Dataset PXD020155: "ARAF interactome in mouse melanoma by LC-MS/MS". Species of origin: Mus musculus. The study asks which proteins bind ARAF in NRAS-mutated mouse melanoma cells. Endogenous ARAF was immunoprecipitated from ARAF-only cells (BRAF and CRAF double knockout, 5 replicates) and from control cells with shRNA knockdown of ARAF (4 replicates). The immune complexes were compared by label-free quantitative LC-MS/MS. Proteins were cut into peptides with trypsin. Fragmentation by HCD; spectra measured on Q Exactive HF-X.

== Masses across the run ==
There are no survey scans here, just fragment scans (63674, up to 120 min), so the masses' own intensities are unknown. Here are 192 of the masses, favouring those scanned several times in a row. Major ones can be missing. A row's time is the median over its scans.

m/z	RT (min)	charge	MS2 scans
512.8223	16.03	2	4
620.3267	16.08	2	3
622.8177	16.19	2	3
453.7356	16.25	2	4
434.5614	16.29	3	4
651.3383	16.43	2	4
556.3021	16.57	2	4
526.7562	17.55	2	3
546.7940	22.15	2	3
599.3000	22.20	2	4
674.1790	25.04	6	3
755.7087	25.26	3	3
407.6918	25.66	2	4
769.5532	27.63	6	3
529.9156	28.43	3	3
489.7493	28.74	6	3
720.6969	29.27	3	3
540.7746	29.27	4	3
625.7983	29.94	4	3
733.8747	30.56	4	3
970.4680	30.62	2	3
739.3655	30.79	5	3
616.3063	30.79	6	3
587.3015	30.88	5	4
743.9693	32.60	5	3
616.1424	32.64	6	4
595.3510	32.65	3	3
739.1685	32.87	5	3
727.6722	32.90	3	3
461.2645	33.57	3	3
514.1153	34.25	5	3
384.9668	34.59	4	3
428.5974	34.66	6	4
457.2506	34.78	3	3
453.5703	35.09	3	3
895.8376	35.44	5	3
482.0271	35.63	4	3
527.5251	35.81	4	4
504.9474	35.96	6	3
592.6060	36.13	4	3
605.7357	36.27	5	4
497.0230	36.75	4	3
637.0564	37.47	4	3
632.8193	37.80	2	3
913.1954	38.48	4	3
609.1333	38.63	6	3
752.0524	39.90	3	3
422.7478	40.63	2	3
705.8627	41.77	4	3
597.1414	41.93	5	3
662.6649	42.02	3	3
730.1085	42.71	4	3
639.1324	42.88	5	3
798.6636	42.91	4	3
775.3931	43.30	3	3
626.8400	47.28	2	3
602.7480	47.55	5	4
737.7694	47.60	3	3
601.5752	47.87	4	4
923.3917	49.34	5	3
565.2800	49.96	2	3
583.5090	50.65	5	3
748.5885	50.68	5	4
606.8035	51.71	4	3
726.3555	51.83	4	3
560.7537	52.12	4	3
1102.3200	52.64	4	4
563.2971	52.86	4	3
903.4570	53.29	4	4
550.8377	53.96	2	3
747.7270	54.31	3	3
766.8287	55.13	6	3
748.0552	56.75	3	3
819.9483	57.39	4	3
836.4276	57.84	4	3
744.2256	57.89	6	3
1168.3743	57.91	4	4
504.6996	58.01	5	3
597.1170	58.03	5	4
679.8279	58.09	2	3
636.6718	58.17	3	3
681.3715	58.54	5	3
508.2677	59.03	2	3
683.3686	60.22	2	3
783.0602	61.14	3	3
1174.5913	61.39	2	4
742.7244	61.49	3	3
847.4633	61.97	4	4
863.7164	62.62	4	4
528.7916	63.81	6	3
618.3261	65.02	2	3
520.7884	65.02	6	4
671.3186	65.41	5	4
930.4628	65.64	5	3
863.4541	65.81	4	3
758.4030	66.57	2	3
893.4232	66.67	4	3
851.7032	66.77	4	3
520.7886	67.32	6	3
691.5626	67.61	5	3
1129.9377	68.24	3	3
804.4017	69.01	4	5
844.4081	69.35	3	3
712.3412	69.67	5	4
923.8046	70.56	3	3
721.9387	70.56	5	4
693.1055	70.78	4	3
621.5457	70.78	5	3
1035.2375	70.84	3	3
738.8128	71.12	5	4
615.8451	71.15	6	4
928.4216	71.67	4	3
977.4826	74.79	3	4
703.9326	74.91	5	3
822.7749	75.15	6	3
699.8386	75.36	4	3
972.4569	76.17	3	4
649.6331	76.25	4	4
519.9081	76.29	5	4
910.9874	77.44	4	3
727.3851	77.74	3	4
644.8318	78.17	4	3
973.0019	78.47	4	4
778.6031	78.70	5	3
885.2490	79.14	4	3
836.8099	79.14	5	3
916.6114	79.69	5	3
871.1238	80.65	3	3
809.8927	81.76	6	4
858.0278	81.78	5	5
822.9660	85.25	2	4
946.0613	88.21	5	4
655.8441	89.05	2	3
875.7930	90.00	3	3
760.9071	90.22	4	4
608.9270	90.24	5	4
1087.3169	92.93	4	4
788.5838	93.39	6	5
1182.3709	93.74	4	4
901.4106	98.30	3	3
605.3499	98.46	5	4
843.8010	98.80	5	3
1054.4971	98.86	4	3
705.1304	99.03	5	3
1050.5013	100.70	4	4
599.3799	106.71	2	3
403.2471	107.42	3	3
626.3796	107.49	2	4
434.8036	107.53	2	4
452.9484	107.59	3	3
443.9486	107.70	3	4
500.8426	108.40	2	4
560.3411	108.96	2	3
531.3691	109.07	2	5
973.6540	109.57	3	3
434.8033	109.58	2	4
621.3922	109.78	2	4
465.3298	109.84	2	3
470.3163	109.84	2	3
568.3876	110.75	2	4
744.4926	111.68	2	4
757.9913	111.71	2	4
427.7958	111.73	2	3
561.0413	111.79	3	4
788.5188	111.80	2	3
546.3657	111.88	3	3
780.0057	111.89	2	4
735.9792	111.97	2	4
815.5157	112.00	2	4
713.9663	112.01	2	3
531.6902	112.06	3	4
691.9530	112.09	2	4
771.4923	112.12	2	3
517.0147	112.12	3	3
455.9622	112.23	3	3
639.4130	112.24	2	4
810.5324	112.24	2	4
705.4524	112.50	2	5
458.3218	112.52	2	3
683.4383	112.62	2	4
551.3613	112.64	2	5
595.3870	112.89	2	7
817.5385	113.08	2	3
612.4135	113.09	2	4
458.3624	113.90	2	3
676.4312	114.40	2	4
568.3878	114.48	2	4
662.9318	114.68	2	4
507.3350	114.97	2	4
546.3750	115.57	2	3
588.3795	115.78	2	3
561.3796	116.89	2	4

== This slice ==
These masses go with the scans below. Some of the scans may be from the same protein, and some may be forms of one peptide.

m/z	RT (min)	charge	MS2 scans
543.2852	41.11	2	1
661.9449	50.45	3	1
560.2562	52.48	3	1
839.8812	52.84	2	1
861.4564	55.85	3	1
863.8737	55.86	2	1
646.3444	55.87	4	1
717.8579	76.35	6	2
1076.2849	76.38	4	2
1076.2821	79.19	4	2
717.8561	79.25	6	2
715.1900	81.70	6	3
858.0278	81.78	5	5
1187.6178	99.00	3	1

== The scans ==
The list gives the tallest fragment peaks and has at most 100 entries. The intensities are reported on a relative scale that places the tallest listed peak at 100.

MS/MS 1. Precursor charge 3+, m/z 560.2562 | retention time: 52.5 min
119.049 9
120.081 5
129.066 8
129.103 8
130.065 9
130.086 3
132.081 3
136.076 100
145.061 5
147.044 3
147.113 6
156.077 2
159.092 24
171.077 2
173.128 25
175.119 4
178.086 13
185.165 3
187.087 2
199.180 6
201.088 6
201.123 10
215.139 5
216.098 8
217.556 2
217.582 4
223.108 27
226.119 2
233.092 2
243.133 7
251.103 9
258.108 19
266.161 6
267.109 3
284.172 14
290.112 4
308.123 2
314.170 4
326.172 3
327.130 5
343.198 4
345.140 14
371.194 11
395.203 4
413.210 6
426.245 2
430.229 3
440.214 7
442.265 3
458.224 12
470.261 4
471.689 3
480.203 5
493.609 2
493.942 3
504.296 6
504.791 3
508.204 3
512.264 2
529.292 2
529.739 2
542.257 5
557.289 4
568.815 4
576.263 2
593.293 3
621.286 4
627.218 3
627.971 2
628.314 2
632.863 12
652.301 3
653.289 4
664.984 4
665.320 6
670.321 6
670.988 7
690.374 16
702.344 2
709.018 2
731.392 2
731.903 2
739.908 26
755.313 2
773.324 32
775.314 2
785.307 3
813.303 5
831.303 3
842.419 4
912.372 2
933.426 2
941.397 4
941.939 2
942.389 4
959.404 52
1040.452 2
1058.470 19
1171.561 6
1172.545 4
Peptide: YSGAELVWCQEEHK (0.99)
From: 2-oxoglutarate dehydrogenase-like, mitochondrial (Ogdhl, E9Q7L0)
Peak labels:
| m/z | ion |
|---|---|
| 147.113 | y1 +K |
| 284.172 | y2 +H |
| 413.210 | y3 +E |
| 542.257 | y4 +E |
| 670.321 | y5 +Q |
| 773.324 | y6 +C |
| 959.404 | y7 +W |
| 480.203 | y7²⁺ |
| 1058.470 | y8 +V |
| 529.739 | y8²⁺ |
| 1171.561 | y9 +L |
| 251.103 | b2 +YS |
| 308.123 | b3 +G |
| 508.204 | b5 +AE |
| 621.286 | b6 +L |
| 129.103 | y1-H2O |
| 130.086 | y1-NH3 |
| 266.161 | y2-H2O |
| 395.203 | y3-H2O |
| 652.301 | y5-H2O |
| 653.289 | y5-NH3 |
| 755.313 | y6-H2O |
| 941.397 | y7-H2O |
| 471.689 | y7-NH3²⁺ |
| 1040.452 | y8-H2O |
| 233.092 | b2-H2O |
| 290.112 | b3-H2O |
| 702.344 | b7-H2O |
| 223.108 | a2 |
| 593.293 | a6 |
| 129.066 | internal-GA |
| 145.061 | internal-SG |
| 201.088 | internal-AE |
| 215.139 | internal-EL-CO |
| 216.098 | internal-SGA |
| 243.133 | internal-EL |
| 258.108 | internal-QE |
| 267.109 | internal-EH |
| 314.170 | internal-AEL |
| 345.140 | internal-SGAE |
| 371.194 | internal-GAEL |
| 136.076 | immonium Y |
| 159.092 | immonium W |

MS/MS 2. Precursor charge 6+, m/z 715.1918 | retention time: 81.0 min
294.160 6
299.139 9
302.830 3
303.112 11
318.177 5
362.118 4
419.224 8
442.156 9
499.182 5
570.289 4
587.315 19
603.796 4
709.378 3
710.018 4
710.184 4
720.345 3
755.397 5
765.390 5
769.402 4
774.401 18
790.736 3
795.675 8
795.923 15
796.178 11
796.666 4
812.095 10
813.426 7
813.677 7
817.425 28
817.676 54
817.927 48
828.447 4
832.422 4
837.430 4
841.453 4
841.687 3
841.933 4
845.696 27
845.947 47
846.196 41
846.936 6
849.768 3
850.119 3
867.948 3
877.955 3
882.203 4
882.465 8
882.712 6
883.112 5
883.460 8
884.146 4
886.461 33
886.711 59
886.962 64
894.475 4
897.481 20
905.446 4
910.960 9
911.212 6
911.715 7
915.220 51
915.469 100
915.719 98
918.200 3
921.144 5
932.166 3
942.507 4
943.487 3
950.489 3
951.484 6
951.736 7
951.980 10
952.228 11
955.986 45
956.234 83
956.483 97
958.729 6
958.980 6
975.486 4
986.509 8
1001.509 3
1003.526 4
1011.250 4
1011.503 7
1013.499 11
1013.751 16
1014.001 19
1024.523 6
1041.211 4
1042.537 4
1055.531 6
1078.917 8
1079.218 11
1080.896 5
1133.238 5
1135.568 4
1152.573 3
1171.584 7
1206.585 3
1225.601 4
Peptide: NMGYYDYISPRFMTLLGHSRPIWYVGRDPAAAPATGNK (0.90)
From: 2-oxoglutarate dehydrogenase-like, mitochondrial (Ogdhl, E9Q7L0)
Peak labels:
| m/z | ion |
|---|---|
| 318.177 | y3 +GNK |
| 419.224 | y4 +T |
| 587.315 | y6 +PA |
| 294.160 | y6²⁺ |
| 897.481 | y10 |
| 837.430 | y16²⁺ |
| 755.397 | y21³⁺ |
| 774.401 | y22³⁺ +G |
| 812.095 | y23³⁺ +L |
| 303.112 | b3 +NMG |
| 570.289 | y6-NH3 |
| 1055.531 | y20-NH3²⁺ |
| 1152.573 | y22-NH3²⁺ |

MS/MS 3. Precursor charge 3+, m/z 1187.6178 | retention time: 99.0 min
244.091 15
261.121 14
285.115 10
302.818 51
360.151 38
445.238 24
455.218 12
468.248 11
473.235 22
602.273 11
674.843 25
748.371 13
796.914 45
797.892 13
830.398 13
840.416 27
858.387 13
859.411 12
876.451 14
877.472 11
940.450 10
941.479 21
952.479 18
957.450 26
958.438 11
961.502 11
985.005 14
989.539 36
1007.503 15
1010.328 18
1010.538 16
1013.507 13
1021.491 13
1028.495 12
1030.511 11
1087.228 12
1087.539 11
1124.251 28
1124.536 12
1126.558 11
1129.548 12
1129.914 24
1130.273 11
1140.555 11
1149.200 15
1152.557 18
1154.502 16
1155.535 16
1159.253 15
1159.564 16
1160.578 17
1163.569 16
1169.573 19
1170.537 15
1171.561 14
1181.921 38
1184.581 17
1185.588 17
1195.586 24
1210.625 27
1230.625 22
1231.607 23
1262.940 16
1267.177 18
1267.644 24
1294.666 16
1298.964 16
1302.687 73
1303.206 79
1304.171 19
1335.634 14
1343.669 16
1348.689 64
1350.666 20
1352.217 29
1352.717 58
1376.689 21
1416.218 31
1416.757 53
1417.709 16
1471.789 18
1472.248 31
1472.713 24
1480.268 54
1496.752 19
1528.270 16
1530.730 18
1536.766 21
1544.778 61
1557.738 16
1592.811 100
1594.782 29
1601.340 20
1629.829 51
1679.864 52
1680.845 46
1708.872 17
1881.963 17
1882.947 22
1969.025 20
Peptide: SSQGLEQQVAITRLEQISPFPFDLIMREAEK (0.90)
From: 2-oxoglutarate dehydrogenase-like, mitochondrial (Ogdhl, E9Q7L0)
Peak labels:
| m/z | ion |
|---|---|
| 876.451 | y7 |
| 989.539 | y8 +L |
| 1348.689 | y11 +PFD |
| 674.843 | y11²⁺ |
| 748.371 | y12²⁺ +F |
| 1592.811 | y13 +P |
| 796.914 | y13²⁺ |
| 1679.864 | y14 +S |
| 840.416 | y14²⁺ |
| 1210.625 | y20²⁺ |
| 1267.177 | y21²⁺ +I |
| 1302.687 | y22²⁺ +A |
| 1352.217 | y23²⁺ +V |
| 1480.268 | y25²⁺ +QQ |
| 1544.778 | y26²⁺ +E |
| 1601.340 | y27²⁺ +L |
| 1629.829 | y28²⁺ +G |
| 360.151 | b4 |
| 473.235 | b5 +L |
| 602.273 | b6 +E |
| 858.387 | b8 +QQ |
| 957.450 | b9 +V |
| 1028.495 | b10 +A |
| 1881.963 | b17 |
| 941.479 | b17²⁺ |
| 1969.025 | b18 +S |
| 985.005 | b18²⁺ |
| 859.411 | y7-NH3 |
| 1087.539 | y9-NH3 |
| 952.479 | y16-NH3²⁺ |
| 1471.789 | y25-NH3²⁺ |
| 285.115 | b3-H2O |
| 455.218 | b5-H2O |
| 940.450 | b9-NH3 |
| 1124.536 | b11-NH3 |
| 445.238 | a5 |
| 830.398 | a8 |
| 1181.921 | prec-NH3³⁺ |
| 1352.717 | y23²⁺ 13C |

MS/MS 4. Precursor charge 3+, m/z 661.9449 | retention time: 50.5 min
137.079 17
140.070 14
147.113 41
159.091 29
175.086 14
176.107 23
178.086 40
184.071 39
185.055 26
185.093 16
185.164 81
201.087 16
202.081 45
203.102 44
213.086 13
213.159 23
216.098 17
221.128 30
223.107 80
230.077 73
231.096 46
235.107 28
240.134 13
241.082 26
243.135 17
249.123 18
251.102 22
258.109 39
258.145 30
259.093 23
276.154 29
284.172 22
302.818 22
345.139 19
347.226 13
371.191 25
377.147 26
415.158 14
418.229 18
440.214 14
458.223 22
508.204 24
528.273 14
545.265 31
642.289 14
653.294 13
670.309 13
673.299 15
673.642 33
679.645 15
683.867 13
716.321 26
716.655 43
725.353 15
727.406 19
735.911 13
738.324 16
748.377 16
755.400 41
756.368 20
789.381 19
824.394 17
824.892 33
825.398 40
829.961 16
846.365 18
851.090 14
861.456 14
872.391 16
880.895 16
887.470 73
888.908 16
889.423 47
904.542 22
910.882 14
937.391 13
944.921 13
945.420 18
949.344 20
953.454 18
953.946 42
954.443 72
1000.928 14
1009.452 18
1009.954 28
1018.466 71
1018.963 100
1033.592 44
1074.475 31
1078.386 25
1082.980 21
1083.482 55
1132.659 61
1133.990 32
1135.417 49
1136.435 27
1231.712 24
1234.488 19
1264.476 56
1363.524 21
Peptide: YSGAELVWC[Glutathione]QEEHK (0.40)
From: 2-oxoglutarate dehydrogenase-like, mitochondrial (Ogdhl, E9Q7L0), if the peptide is right
Peak labels:
| m/z | ion |
|---|---|
| 147.113 | y1 +K |
| 284.172 | y2 +H |
| 670.309 | y5 +QEE |
| 1078.386 | y6 +C[Glutathione] |
| 1264.476 | y7 +W |
| 1363.524 | y8 +V |
| 910.882 | y13²⁺ |
| 251.102 | b2 +YS |
| 508.204 | b5 +GAE |
| 653.294 | y5-NH3 |
| 223.107 | a2 |
| 159.091 | immonium W |

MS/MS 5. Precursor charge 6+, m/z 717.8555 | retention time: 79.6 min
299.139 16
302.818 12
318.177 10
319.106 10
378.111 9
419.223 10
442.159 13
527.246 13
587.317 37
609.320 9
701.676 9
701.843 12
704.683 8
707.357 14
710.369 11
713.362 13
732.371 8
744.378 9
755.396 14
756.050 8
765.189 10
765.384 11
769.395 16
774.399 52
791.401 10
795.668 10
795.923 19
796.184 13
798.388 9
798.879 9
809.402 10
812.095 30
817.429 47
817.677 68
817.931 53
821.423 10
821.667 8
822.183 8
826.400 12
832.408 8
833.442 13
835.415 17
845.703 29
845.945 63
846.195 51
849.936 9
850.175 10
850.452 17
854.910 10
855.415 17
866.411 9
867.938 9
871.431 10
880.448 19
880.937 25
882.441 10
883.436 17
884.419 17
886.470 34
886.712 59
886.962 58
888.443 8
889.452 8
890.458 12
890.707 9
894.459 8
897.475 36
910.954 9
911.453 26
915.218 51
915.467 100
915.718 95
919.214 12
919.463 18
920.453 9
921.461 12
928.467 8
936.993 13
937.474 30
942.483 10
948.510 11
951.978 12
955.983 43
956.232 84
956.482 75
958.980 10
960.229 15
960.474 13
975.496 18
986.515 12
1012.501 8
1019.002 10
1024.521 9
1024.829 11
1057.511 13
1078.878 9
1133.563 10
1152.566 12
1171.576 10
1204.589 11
Relative to scan 2, this peptide measures about 15.98 Da heavier. The peaks in common include scan 2's y3, y4, y6, y10, y21³⁺, y22³⁺ and y23³⁺.
Peptide: NM[Oxidation]GYYDYISPRFMTLLGHSRPIWYVGRDPAAAPATGNK (0.65); alternatively NMGYYDYISPRFM[Oxidation]TLLGHSRPIWYVGRDPAAAPATGNK (0.25)
From: 2-oxoglutarate dehydrogenase-like, mitochondrial (Ogdhl, E9Q7L0)
Peak labels (first sequence):
| m/z | ion |
|---|---|
| 318.177 | y3 +GNK |
| 419.223 | y4 +T |
| 587.317 | y6 +PA |
| 897.475 | y10 |
| 1012.501 | y11 +D |
| 744.378 | y15²⁺ |
| 942.483 | y18²⁺ +PIW |
| 755.396 | y21³⁺ +HSR |
| 774.399 | y22³⁺ +G |
| 812.095 | y23³⁺ +L |
| 319.106 | b3 +NM[Oxidation]G |
| 880.448 | y10-NH3 |

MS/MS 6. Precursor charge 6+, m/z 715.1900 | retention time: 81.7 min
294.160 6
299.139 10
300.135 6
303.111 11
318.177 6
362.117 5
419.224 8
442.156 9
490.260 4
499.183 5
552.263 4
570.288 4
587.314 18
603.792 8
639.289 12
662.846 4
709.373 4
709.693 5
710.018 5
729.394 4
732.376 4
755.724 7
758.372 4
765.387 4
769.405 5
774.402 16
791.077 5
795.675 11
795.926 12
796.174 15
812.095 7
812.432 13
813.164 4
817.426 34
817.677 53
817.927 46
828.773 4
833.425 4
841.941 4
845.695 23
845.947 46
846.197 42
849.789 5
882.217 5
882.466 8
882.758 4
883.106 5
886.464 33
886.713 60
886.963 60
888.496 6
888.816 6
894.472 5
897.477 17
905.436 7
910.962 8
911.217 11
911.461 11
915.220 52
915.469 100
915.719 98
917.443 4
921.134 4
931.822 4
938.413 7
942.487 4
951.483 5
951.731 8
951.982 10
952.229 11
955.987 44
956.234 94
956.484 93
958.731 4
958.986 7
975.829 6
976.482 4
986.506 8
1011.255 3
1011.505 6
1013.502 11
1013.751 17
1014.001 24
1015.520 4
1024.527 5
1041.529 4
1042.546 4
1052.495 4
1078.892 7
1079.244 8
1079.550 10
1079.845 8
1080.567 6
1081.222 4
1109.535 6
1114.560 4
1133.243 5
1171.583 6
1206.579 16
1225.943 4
Same precursor as scan 2. Recurring here: that scan's b3, y3, y4, y6, y6²⁺, y10, y22³⁺ and y23³⁺.
Peptide: NMGYYDYISPRFMTLLGHSRPIWYVGRDPAAAPATGNK (0.90)
From: 2-oxoglutarate dehydrogenase-like, mitochondrial (Ogdhl, E9Q7L0)
Peak labels:
| m/z | ion |
|---|---|
| 318.177 | y3 +GNK |
| 419.224 | y4 +T |
| 490.260 | y5 +A |
| 587.314 | y6 +P |
| 294.160 | y6²⁺ |
| 729.394 | y8 +AA |
| 897.477 | y10 +PA |
| 662.846 | y14²⁺ |
| 942.487 | y18²⁺ |
| 774.402 | y22³⁺ |
| 812.095 | y23³⁺ +L |
| 849.789 | y24³⁺ +L |
| 303.111 | b3 +NMG |
| 570.288 | y6-NH3 |
| 812.432 | y23³⁺ 13C |

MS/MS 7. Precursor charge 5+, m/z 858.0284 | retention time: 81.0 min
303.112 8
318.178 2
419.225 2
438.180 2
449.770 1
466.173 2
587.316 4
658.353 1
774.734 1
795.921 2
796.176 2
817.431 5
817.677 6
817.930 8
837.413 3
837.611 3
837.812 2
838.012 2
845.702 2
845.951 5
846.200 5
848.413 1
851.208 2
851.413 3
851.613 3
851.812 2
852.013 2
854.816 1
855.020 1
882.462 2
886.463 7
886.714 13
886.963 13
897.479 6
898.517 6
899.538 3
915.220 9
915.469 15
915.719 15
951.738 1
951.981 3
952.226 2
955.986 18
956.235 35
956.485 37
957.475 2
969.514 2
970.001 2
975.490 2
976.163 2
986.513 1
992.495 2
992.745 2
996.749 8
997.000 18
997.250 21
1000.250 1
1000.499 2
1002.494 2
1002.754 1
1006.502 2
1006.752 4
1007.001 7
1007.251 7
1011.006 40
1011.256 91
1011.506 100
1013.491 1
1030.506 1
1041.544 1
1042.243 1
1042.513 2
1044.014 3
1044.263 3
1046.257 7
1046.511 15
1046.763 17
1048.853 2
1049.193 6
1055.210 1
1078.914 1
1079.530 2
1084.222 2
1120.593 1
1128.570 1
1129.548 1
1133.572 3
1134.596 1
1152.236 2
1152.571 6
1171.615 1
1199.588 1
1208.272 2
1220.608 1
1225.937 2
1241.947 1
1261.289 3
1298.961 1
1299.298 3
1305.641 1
Same neutral mass as scan 2, in a different charge state and at about the same time. Shared peaks include that scan's b3, y3, y4, y6, y10 and y16²⁺.
Peptide: NMGYYDYISPRFMTLLGHSRPIWYVGRDPAAAPATGNK (0.60)
From: 2-oxoglutarate dehydrogenase-like, mitochondrial (Ogdhl, E9Q7L0), if the peptide is right
Peak labels:
| m/z | ion |
|---|---|
| 318.178 | y3 +GNK |
| 419.225 | y4 +T |
| 587.316 | y6 +PA |
| 658.353 | y7 +A |
| 897.479 | y10 +PAA |
| 837.413 | y16²⁺ |
| 303.112 | b3 +NMG |
| 466.173 | b4 +Y |
| 1152.571 | y22-NH3²⁺ |
| 438.180 | a4 |

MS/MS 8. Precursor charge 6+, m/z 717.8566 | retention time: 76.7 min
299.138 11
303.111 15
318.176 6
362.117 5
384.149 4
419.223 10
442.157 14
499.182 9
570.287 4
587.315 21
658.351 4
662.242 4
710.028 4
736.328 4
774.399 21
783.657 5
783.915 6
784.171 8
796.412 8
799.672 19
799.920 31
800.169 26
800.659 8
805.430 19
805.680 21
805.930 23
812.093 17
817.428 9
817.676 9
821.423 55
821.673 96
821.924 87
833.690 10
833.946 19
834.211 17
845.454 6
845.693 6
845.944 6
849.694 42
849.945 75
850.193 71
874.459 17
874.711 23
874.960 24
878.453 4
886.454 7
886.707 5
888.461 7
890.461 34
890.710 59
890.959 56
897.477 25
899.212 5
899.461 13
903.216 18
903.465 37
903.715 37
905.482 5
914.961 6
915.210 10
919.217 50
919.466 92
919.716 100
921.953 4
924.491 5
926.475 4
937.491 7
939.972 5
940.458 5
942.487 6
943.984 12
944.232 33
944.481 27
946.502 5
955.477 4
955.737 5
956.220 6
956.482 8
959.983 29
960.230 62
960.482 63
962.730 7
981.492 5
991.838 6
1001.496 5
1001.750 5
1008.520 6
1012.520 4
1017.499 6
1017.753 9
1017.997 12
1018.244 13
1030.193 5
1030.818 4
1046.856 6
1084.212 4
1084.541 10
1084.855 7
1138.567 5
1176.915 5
Against scan 2, this peptide measures about 15.99 Da heavier. Recurring here: scan 2's b3, y3, y4, y6, y10, y22³⁺ and y23³⁺.
Peptide: NMGYYDYISPRFM[Oxidation]TLLGHSRPIWYVGRDPAAAPATGNK (0.80); alternatively NM[Oxidation]GYYDYISPRFMTLLGHSRPIWYVGRDPAAAPATGNK (0.05)
From: 2-oxoglutarate dehydrogenase-like, mitochondrial (Ogdhl, E9Q7L0)
Peak labels (first sequence):
| m/z | ion |
|---|---|
| 318.176 | y3 +GNK |
| 419.223 | y4 +T |
| 587.315 | y6 +PA |
| 658.351 | y7 +A |
| 897.477 | y10 +PAA |
| 942.487 | y18²⁺ |
| 774.399 | y22³⁺ |
| 812.093 | y23³⁺ +L |
| 303.111 | b3 +NMG |
| 570.287 | y6-NH3 |

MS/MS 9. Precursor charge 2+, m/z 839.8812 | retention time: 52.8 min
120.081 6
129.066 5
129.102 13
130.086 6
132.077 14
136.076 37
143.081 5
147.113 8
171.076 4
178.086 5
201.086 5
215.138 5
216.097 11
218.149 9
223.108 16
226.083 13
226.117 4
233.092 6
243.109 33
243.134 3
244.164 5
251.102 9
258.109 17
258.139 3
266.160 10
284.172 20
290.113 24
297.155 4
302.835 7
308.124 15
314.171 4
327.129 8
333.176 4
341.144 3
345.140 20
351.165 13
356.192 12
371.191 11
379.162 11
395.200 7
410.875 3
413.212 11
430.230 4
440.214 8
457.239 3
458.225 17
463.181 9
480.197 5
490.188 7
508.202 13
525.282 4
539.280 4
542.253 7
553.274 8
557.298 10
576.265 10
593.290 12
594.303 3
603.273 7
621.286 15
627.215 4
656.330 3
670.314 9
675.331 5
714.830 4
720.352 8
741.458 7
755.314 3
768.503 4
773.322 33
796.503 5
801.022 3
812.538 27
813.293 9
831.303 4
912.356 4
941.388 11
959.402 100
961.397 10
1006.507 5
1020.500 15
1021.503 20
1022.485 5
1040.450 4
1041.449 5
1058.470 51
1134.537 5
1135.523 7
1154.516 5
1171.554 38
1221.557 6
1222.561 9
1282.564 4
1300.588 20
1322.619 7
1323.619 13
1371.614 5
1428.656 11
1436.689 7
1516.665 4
The same neutral mass as scan 1, at another charge and at about the same time. The peaks in common include scan 1's y2, y3, y4, y5, y6, y7, y8 and y9.
Peptide: YSGAELVWCQEEHK (0.99)
From: 2-oxoglutarate dehydrogenase-like, mitochondrial (Ogdhl, E9Q7L0)
Peak labels:
| m/z | ion |
|---|---|
| 147.113 | y1 +K |
| 284.172 | y2 +H |
| 413.212 | y3 +E |
| 542.253 | y4 +E |
| 670.314 | y5 +Q |
| 773.322 | y6 +C |
| 959.402 | y7 +W |
| 1058.470 | y8 +V |
| 1171.554 | y9 +L |
| 1300.588 | y10 +E |
| 1428.656 | y12 +GA |
| 714.830 | y12²⁺ |
| 251.102 | b2 +YS |
| 308.124 | b3 +G |
| 379.162 | b4 +A |
| 508.202 | b5 +E |
| 621.286 | b6 +L |
| 720.352 | b7 +V |
| 129.102 | y1-H2O |
| 130.086 | y1-NH3 |
| 266.160 | y2-H2O |
| 395.200 | y3-H2O |
| 755.314 | y6-H2O |
| 941.388 | y7-H2O |
| 1040.450 | y8-H2O |
| 1041.449 | y8-NH3 |
| 1154.516 | y9-NH3 |
| 233.092 | b2-H2O |
| 290.113 | b3-H2O |
| 490.188 | b5-H2O |
| 603.273 | b6-H2O |
| 223.108 | a2 |
| 351.165 | a4 |
| 593.290 | a6 |
| 129.066 | internal-GA |
| 201.086 | internal-AE |
| 215.138 | internal-EL-CO |
| 216.097 | internal-SGA |
| 243.134 | internal-EL |
| 258.109 | internal-QE |
| 314.171 | internal-AEL |
| 345.140 | internal-SGAE |
| 371.191 | internal-GAEL |
| 136.076 | immonium Y |

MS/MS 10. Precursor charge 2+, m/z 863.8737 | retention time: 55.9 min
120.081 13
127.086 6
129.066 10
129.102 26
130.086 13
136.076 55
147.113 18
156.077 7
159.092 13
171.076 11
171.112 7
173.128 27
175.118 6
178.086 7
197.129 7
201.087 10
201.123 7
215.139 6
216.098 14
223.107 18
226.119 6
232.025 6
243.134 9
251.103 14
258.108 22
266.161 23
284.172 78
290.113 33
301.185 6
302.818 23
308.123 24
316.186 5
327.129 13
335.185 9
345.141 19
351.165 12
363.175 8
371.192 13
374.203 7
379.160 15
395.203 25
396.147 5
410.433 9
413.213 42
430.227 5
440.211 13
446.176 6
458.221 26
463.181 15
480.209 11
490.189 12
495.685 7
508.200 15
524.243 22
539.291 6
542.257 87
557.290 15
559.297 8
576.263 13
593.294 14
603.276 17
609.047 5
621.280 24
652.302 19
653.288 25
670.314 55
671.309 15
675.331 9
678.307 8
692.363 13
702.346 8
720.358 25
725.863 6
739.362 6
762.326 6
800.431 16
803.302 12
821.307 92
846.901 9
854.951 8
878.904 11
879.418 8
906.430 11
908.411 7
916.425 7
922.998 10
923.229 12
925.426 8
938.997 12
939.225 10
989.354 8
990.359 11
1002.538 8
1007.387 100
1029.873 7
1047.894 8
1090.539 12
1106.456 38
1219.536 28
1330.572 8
Compared with scan 9, the neutral mass is about 47.98 Da heavier. Recurring here: that scan's b5, b6, b7, y1, y2, y3, y4 and y5. Shifted by that mass: scan 9's y6 to 821.307, y7 to 1007.387, y8 to 1106.456, y9 to 1219.536.
Peptide: YSGAELVWC[Trioxidation]QEEHK (0.90)
From: 2-oxoglutarate dehydrogenase-like, mitochondrial (Ogdhl, E9Q7L0)
Peak labels:
| m/z | ion |
|---|---|
| 147.113 | y1 +K |
| 284.172 | y2 +H |
| 413.213 | y3 +E |
| 542.257 | y4 +E |
| 670.314 | y5 +Q |
| 821.307 | y6 +C[Trioxidation] |
| 1007.387 | y7 +W |
| 1106.456 | y8 +V |
| 1219.536 | y9 +L |
| 251.103 | b2 +YS |
| 308.123 | b3 +G |
| 379.160 | b4 +A |
| 508.200 | b5 +E |
| 621.280 | b6 +L |
| 720.358 | b7 +V |
| 906.430 | b8 +W |
| 129.102 | y1-H2O |
| 130.086 | y1-NH3 |
| 266.161 | y2-H2O |
| 395.203 | y3-H2O |
| 524.243 | y4-H2O |
| 652.302 | y5-H2O |
| 653.288 | y5-NH3 |
| 803.302 | y6-H2O |
| 990.359 | y7-NH3 |
| 495.685 | y7-NH3²⁺ |
| 1330.572 | y10-H2O |
| 290.113 | b3-H2O |
| 490.189 | b5-H2O |
| 603.276 | b6-H2O |
| 702.346 | b7-H2O |
| 223.107 | a2 |
| 351.165 | a4 |
| 480.209 | a5 |
| 593.294 | a6 |
| 692.363 | a7 |
| 129.066 | internal-GA |
| 201.087 | internal-AE |
| 215.139 | internal-EL-CO |
| 216.098 | internal-SGA |
| 243.134 | internal-EL |
| 258.108 | internal-QE |
| 345.141 | internal-SGAE |
| 371.192 | internal-GAEL |
| 136.076 | immonium Y |
| 159.092 | immonium W |

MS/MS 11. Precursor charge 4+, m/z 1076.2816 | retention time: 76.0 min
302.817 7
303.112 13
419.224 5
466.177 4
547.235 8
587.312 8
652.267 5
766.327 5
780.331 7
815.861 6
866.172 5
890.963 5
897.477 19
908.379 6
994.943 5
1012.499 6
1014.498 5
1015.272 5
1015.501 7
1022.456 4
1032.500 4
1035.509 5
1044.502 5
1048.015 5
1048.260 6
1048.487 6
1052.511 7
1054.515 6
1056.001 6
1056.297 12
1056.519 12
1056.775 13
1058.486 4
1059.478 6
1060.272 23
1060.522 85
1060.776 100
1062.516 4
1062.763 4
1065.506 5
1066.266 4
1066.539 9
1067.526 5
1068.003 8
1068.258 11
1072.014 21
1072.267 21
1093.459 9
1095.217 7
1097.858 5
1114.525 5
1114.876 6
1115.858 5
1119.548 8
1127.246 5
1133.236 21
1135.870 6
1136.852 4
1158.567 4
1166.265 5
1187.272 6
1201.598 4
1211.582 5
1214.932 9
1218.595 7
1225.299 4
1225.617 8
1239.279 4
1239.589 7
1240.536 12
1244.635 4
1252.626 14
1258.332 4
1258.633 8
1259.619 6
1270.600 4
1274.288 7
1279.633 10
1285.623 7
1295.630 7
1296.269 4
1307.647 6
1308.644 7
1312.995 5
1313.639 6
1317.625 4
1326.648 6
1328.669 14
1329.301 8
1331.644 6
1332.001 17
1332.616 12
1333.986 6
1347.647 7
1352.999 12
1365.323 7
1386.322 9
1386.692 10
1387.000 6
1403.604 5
Against scan 2, the neutral mass is about 15.99 Da heavier. Shared peaks include that scan's b3, y4, y6 and y10.
Peptide: NMGYYDYISPRFM[Oxidation]TLLGHSRPIWYVGRDPAAAPATGNK (0.55)
From: 2-oxoglutarate dehydrogenase-like, mitochondrial (Ogdhl, E9Q7L0), if the peptide is right
Peak labels:
| m/z | ion |
|---|---|
| 419.224 | y4 |
| 587.312 | y6 +PA |
| 897.477 | y10 |
| 1012.499 | y11 +D |
| 1225.617 | y13 +GR |
| 1225.299 | y33³⁺ |
| 1279.633 | y34³⁺ +Y |
| 1333.986 | y35³⁺ +Y |
| 1352.999 | y36³⁺ +G |
| 303.112 | b3 +NMG |
| 466.177 | b4 +Y |
| 1135.870 | b28³⁺ |
| 1239.279 | b32³⁺ |
| 1307.647 | y14-NH3 |
| 1060.272 | prec-CH4SO⁴⁺ |
| 1072.014 | prec-NH3⁴⁺ |
| 1060.522 | prec-CH4SO⁴⁺ 13C |
| 1060.776 | prec-CH4SO⁴⁺ 13C2 |
| 1072.267 | prec-NH3⁴⁺ 13C |
| 1308.644 | y14-NH3 13C |

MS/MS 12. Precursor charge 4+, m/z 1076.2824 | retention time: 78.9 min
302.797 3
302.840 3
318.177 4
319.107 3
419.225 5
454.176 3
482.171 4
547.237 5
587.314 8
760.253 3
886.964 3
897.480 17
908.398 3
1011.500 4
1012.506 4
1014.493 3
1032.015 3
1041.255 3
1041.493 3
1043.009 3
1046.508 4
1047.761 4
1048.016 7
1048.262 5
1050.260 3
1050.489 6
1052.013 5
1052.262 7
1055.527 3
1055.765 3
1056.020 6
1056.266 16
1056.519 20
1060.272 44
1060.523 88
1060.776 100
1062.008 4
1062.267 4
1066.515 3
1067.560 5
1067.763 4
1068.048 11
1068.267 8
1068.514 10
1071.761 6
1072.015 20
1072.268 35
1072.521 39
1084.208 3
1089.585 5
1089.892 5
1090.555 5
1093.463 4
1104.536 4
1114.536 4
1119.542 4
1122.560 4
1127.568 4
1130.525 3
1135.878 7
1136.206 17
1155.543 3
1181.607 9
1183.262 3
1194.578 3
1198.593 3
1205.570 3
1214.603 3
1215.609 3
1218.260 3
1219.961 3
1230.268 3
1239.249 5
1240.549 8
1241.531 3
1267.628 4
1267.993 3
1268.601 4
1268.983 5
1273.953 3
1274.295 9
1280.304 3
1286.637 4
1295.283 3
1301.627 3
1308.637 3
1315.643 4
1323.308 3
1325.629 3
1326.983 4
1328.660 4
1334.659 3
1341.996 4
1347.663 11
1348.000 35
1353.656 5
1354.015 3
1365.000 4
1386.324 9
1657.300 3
Against scan 2, the neutral mass is about 15.99 Da heavier. Shared peaks include that scan's y3, y4, y6 and y10. Moved by the same mass: scan 2's b3 to 319.107.
Peptide: NM[Oxidation]GYYDYISPRFMTLLGHSRPIWYVGRDPAAAPATGNK (0.90)
From: 2-oxoglutarate dehydrogenase-like, mitochondrial (Ogdhl, E9Q7L0)
Peak labels:
| m/z | ion |
|---|---|
| 318.177 | y3 +GNK |
| 419.225 | y4 +T |
| 587.314 | y6 +PA |
| 897.480 | y10 |
| 1012.506 | y11 +D |
| 1089.585 | y30³⁺ |
| 1181.607 | y32³⁺ +YI |
| 1219.961 | y33³⁺ +D |
| 1274.295 | y34³⁺ +Y |
| 1328.660 | y35³⁺ +Y |
| 1347.663 | y36³⁺ +G |
| 1047.761 | y37⁴⁺ +M[Oxidation] |
| 319.107 | b3 +NM[Oxidation]G |
| 482.171 | b4 +Y |
| 760.253 | b6 +YD |
| 1135.878 | b28³⁺ |
| 1215.609 | b31³⁺ +PAA |
| 1239.249 | b32³⁺ +A |
| 1295.283 | b34³⁺ +PA |
| 1348.000 | b36³⁺ +TG |
| 1055.527 | y20-NH3²⁺ |
| 454.176 | a4 |
| 1060.272 | prec-CH4SO⁴⁺ |
| 1071.761 | prec-H2O⁴⁺ |
| 1072.015 | prec-NH3⁴⁺ |
| 1048.016 | y37⁴⁺ 13C |
| 1048.262 | y37⁴⁺ 13C2 |
| 1056.020 | y20-NH3²⁺ 13C |
| 1060.523 | prec-CH4SO⁴⁺ 13C |
| 1060.776 | prec-CH4SO⁴⁺ 13C2 |
| 1072.268 | prec-NH3⁴⁺ 13C |
| 1072.521 | prec-NH3⁴⁺ 13C2 |
| 1136.206 | b28³⁺ 13C |

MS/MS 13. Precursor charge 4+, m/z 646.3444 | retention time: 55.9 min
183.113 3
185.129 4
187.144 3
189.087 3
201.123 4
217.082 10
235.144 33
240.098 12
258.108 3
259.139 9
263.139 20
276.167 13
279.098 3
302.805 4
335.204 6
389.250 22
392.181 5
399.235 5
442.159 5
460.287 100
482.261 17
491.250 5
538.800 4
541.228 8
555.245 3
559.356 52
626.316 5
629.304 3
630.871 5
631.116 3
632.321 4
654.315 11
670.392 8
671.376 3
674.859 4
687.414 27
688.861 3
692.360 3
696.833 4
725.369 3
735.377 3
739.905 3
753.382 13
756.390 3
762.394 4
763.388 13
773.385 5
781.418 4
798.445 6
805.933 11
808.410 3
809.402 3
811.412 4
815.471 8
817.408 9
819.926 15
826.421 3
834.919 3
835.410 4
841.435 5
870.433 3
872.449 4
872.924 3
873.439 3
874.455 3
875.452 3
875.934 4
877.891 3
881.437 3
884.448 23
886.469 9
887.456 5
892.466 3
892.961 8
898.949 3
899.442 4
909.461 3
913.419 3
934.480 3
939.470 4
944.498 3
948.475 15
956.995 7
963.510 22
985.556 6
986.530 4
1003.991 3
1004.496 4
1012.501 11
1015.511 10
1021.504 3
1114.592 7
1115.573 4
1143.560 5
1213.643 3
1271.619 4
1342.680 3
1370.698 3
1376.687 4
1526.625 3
Peptide: VYYDLVKERSSQGLEQQVAITR (0.99)
From: 2-oxoglutarate dehydrogenase-like, mitochondrial (Ogdhl, E9Q7L0)
Peak labels:
| m/z | ion |
|---|---|
| 276.167 | y2 +TR |
| 389.250 | y3 +I |
| 460.287 | y4 +A |
| 559.356 | y5 +V |
| 687.414 | y6 +Q |
| 815.471 | y7 +Q |
| 263.139 | b2 +VY |
| 541.228 | b4 +YD |
| 654.315 | b5 +L |
| 753.382 | b6 +V |
| 763.388 | b13²⁺ |
| 819.926 | b14²⁺ +L |
| 884.448 | b15²⁺ +E |
| 948.475 | b16²⁺ +Q |
| 1012.501 | b17²⁺ +Q |
| 259.139 | y2-NH3 |
| 670.392 | y6-NH3 |
| 335.204 | y6-H2O²⁺ |
| 798.445 | y7-NH3 |
| 399.235 | y7-H2O²⁺ |
| 735.377 | b6-H2O |
| 811.412 | b14-NH3²⁺ |
| 875.934 | b15-NH3²⁺ |
| 939.470 | b16-H2O²⁺ |
| 1003.991 | b17-NH3²⁺ |
| 235.144 | a2 |
| 626.316 | a5 |
| 185.129 | internal-AI |
| 240.098 | internal-EQ-H2O |
| 258.108 | internal-EQ |
| 279.098 | internal-YD |
| 392.181 | internal-YDL |
| 442.159 | internal-YYD |
| 491.250 | internal-YDLV |
| 555.245 | internal-YYDL |
| 1004.496 | b17-NH3²⁺ 13C |

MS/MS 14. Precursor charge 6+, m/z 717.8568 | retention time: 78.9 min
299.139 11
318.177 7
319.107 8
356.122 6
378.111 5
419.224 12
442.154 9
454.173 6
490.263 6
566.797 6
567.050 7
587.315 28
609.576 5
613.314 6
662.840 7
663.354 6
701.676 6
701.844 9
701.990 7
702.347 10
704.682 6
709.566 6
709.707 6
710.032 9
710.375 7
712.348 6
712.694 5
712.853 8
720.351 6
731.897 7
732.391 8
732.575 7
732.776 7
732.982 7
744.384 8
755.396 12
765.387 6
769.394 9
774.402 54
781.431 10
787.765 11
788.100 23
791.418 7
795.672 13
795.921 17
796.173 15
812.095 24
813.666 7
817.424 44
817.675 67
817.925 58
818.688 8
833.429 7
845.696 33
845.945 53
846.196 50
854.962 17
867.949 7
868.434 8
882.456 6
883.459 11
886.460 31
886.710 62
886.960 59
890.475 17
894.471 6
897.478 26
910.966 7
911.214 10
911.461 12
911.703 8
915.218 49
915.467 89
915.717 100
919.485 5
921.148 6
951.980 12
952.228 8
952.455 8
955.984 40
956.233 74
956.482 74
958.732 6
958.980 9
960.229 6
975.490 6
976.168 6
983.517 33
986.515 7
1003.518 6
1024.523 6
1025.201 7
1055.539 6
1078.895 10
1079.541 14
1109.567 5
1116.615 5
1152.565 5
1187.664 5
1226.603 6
The same neutral mass as scan 12, at another charge and at about the same time. The peaks in common include that scan's b3, y3, y4, y6 and y10.
Peptide: NM[Oxidation]GYYDYISPRFMTLLGHSRPIWYVGRDPAAAPATGNK (0.60); alternatively NMGYYDYISPRFM[Oxidation]TLLGHSRPIWYVGRDPAAAPATGNK (0.30)
From: 2-oxoglutarate dehydrogenase-like, mitochondrial (Ogdhl, E9Q7L0)
Peak labels (first sequence):
| m/z | ion |
|---|---|
| 318.177 | y3 +GNK |
| 419.224 | y4 +T |
| 490.263 | y5 +A |
| 587.315 | y6 +P |
| 897.478 | y10 |
| 613.314 | y13²⁺ +GRD |
| 744.384 | y15²⁺ +YV |
| 709.707 | y20³⁺ |
| 755.396 | y21³⁺ +H |
| 774.402 | y22³⁺ +G |
| 812.095 | y23³⁺ +L |
| 976.168 | y27³⁺ |
| 319.107 | b3 +NM[Oxidation]G |
| 1055.539 | y20-NH3²⁺ |

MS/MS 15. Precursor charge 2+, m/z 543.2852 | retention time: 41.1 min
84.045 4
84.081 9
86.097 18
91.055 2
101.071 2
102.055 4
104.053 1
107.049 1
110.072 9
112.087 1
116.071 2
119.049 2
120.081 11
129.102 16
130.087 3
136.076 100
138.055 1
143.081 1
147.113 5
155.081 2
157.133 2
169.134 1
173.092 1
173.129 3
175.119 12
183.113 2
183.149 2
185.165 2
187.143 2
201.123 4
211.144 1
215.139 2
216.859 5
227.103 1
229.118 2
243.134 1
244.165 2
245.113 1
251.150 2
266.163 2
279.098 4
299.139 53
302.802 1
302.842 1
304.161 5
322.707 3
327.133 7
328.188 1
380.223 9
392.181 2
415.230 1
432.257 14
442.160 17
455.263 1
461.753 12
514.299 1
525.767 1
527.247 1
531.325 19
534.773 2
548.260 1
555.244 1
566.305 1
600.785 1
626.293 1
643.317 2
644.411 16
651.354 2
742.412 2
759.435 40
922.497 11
Peptide: YYDLVKER (0.99)
From: 2-oxoglutarate dehydrogenase-like, mitochondrial (Ogdhl, E9Q7L0)
Peak labels:
| m/z | ion |
|---|---|
| 175.119 | y1 +R |
| 304.161 | y2 +E |
| 432.257 | y3 +K |
| 531.325 | y4 +V |
| 266.163 | y4²⁺ |
| 644.411 | y5 +L |
| 322.707 | y5²⁺ |
| 759.435 | y6 +D |
| 380.223 | y6²⁺ |
| 922.497 | y7 +Y |
| 461.753 | y7²⁺ |
| 327.133 | b2 +YY |
| 442.160 | b3 +D |
| 555.244 | b4 +L |
| 415.230 | y3-NH3 |
| 514.299 | y4-NH3 |
| 742.412 | y6-NH3 |
| 299.139 | a2 |
| 527.247 | a4 |
| 534.773 | prec-NH3²⁺ |
| 201.123 | internal-DL-CO |
| 229.118 | internal-DL |
| 279.098 | internal-YD |
| 328.188 | internal-DLV |
| 392.181 | internal-YDL |
| 84.045 | immonium E-H2O |
| 84.081 | immonium K-NH3 |
| 86.097 | immonium L/I |
| 102.055 | immonium E |
| 112.087 | immonium R-NH3 |
| 136.076 | immonium Y |

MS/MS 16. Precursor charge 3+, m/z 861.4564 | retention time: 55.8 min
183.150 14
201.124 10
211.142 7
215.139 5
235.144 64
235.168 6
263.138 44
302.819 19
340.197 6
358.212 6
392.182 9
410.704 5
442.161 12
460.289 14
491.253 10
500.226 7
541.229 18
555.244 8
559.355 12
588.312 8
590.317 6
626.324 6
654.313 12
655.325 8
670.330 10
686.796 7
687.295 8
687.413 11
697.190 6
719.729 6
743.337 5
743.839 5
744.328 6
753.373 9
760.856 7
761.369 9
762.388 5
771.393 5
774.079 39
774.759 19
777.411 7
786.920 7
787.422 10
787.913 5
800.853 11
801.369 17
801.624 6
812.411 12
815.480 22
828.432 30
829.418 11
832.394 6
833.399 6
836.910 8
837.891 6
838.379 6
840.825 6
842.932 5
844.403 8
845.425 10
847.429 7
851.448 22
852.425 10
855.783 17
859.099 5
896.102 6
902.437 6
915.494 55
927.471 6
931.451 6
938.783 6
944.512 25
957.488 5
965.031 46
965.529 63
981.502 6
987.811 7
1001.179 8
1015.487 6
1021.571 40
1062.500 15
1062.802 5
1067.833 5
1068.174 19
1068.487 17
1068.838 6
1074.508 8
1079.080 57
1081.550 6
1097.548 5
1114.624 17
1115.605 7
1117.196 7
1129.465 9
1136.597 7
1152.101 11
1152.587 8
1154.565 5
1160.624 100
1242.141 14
Same neutral mass as scan 13, at another charge and at about the same time. Recurring here: scan 13's b2, b4, b5, b6, y4, y5, y6 and y7.
Peptide: VYYDLVKERSSQGLEQQVAITR (0.99)
From: 2-oxoglutarate dehydrogenase-like, mitochondrial (Ogdhl, E9Q7L0)
Peak labels:
| m/z | ion |
|---|---|
| 460.289 | y4 |
| 559.355 | y5 +V |
| 687.413 | y6 +Q |
| 815.480 | y7 +Q |
| 944.512 | y8 +E |
| 1114.624 | y10 +GL |
| 786.920 | y14²⁺ |
| 851.448 | y15²⁺ +E |
| 915.494 | y16²⁺ +K |
| 965.031 | y17²⁺ +V |
| 1021.571 | y18²⁺ +L |
| 1079.080 | y19²⁺ +D |
| 719.729 | y19³⁺ |
| 1160.624 | y20²⁺ +Y |
| 774.079 | y20³⁺ |
| 1242.141 | y21²⁺ +Y |
| 828.432 | y21³⁺ |
| 263.138 | b2 +VY |
| 541.229 | b4 +YD |
| 654.313 | b5 +L |
| 753.373 | b6 +V |
| 1097.548 | b19²⁺ |
| 842.932 | y15-NH3²⁺ |
| 1152.101 | y20-NH3²⁺ |
| 235.144 | a2 |
| 855.783 | prec-NH3³⁺ |
| 215.139 | internal-IT |
| 392.182 | internal-YDL |
| 442.161 | internal-YYD |
| 555.244 | internal-YYDL |
| 787.422 | y14²⁺ 13C |
| 965.529 | y17²⁺ 13C |

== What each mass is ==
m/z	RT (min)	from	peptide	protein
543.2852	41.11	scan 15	YYDLVKER	Ogdhl
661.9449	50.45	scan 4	YSGAELVWC[Glutathione]QEEHK (only a guess)	Ogdhl, if the peptide is right
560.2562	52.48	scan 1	YSGAELVWCQEEHK	Ogdhl
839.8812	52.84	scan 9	YSGAELVWCQEEHK	Ogdhl
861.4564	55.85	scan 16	VYYDLVKERSSQGLEQQVAITR	Ogdhl
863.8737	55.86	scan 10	YSGAELVWC[Trioxidation]QEEHK	Ogdhl
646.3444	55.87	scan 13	VYYDLVKERSSQGLEQQVAITR	Ogdhl
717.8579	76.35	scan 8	NMGYYDYISPRFM[Oxidation]TLLGHSRPIWYVGRDPAAAPATGNK (site uncertain)	Ogdhl
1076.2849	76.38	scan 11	NMGYYDYISPRFM[Oxidation]TLLGHSRPIWYVGRDPAAAPATGNK (uncertain)	Ogdhl, if the peptide is right
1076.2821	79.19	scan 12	NM[Oxidation]GYYDYISPRFMTLLGHSRPIWYVGRDPAAAPATGNK	Ogdhl
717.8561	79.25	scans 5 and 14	NM[Oxidation]GYYDYISPRFMTLLGHSRPIWYVGRDPAAAPATGNK (site uncertain)	Ogdhl
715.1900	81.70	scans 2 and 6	NMGYYDYISPRFMTLLGHSRPIWYVGRDPAAAPATGNK	Ogdhl
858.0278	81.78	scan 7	NMGYYDYISPRFMTLLGHSRPIWYVGRDPAAAPATGNK (uncertain)	Ogdhl, if the peptide is right
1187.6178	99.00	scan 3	SSQGLEQQVAITRLEQISPFPFDLIMREAEK	Ogdhl

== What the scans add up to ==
- Scans 1, 2, 3, 5, 6, 8, 9, 10, 12, 13, 14, 15 and 16: 5 peptides of 2-oxoglutarate dehydrogenase-like, mitochondrial (Ogdhl, E9Q7L0). These scans cover residues 913-1004 of its 1029 residues. Scans 4, 7 and 11 may belong here too.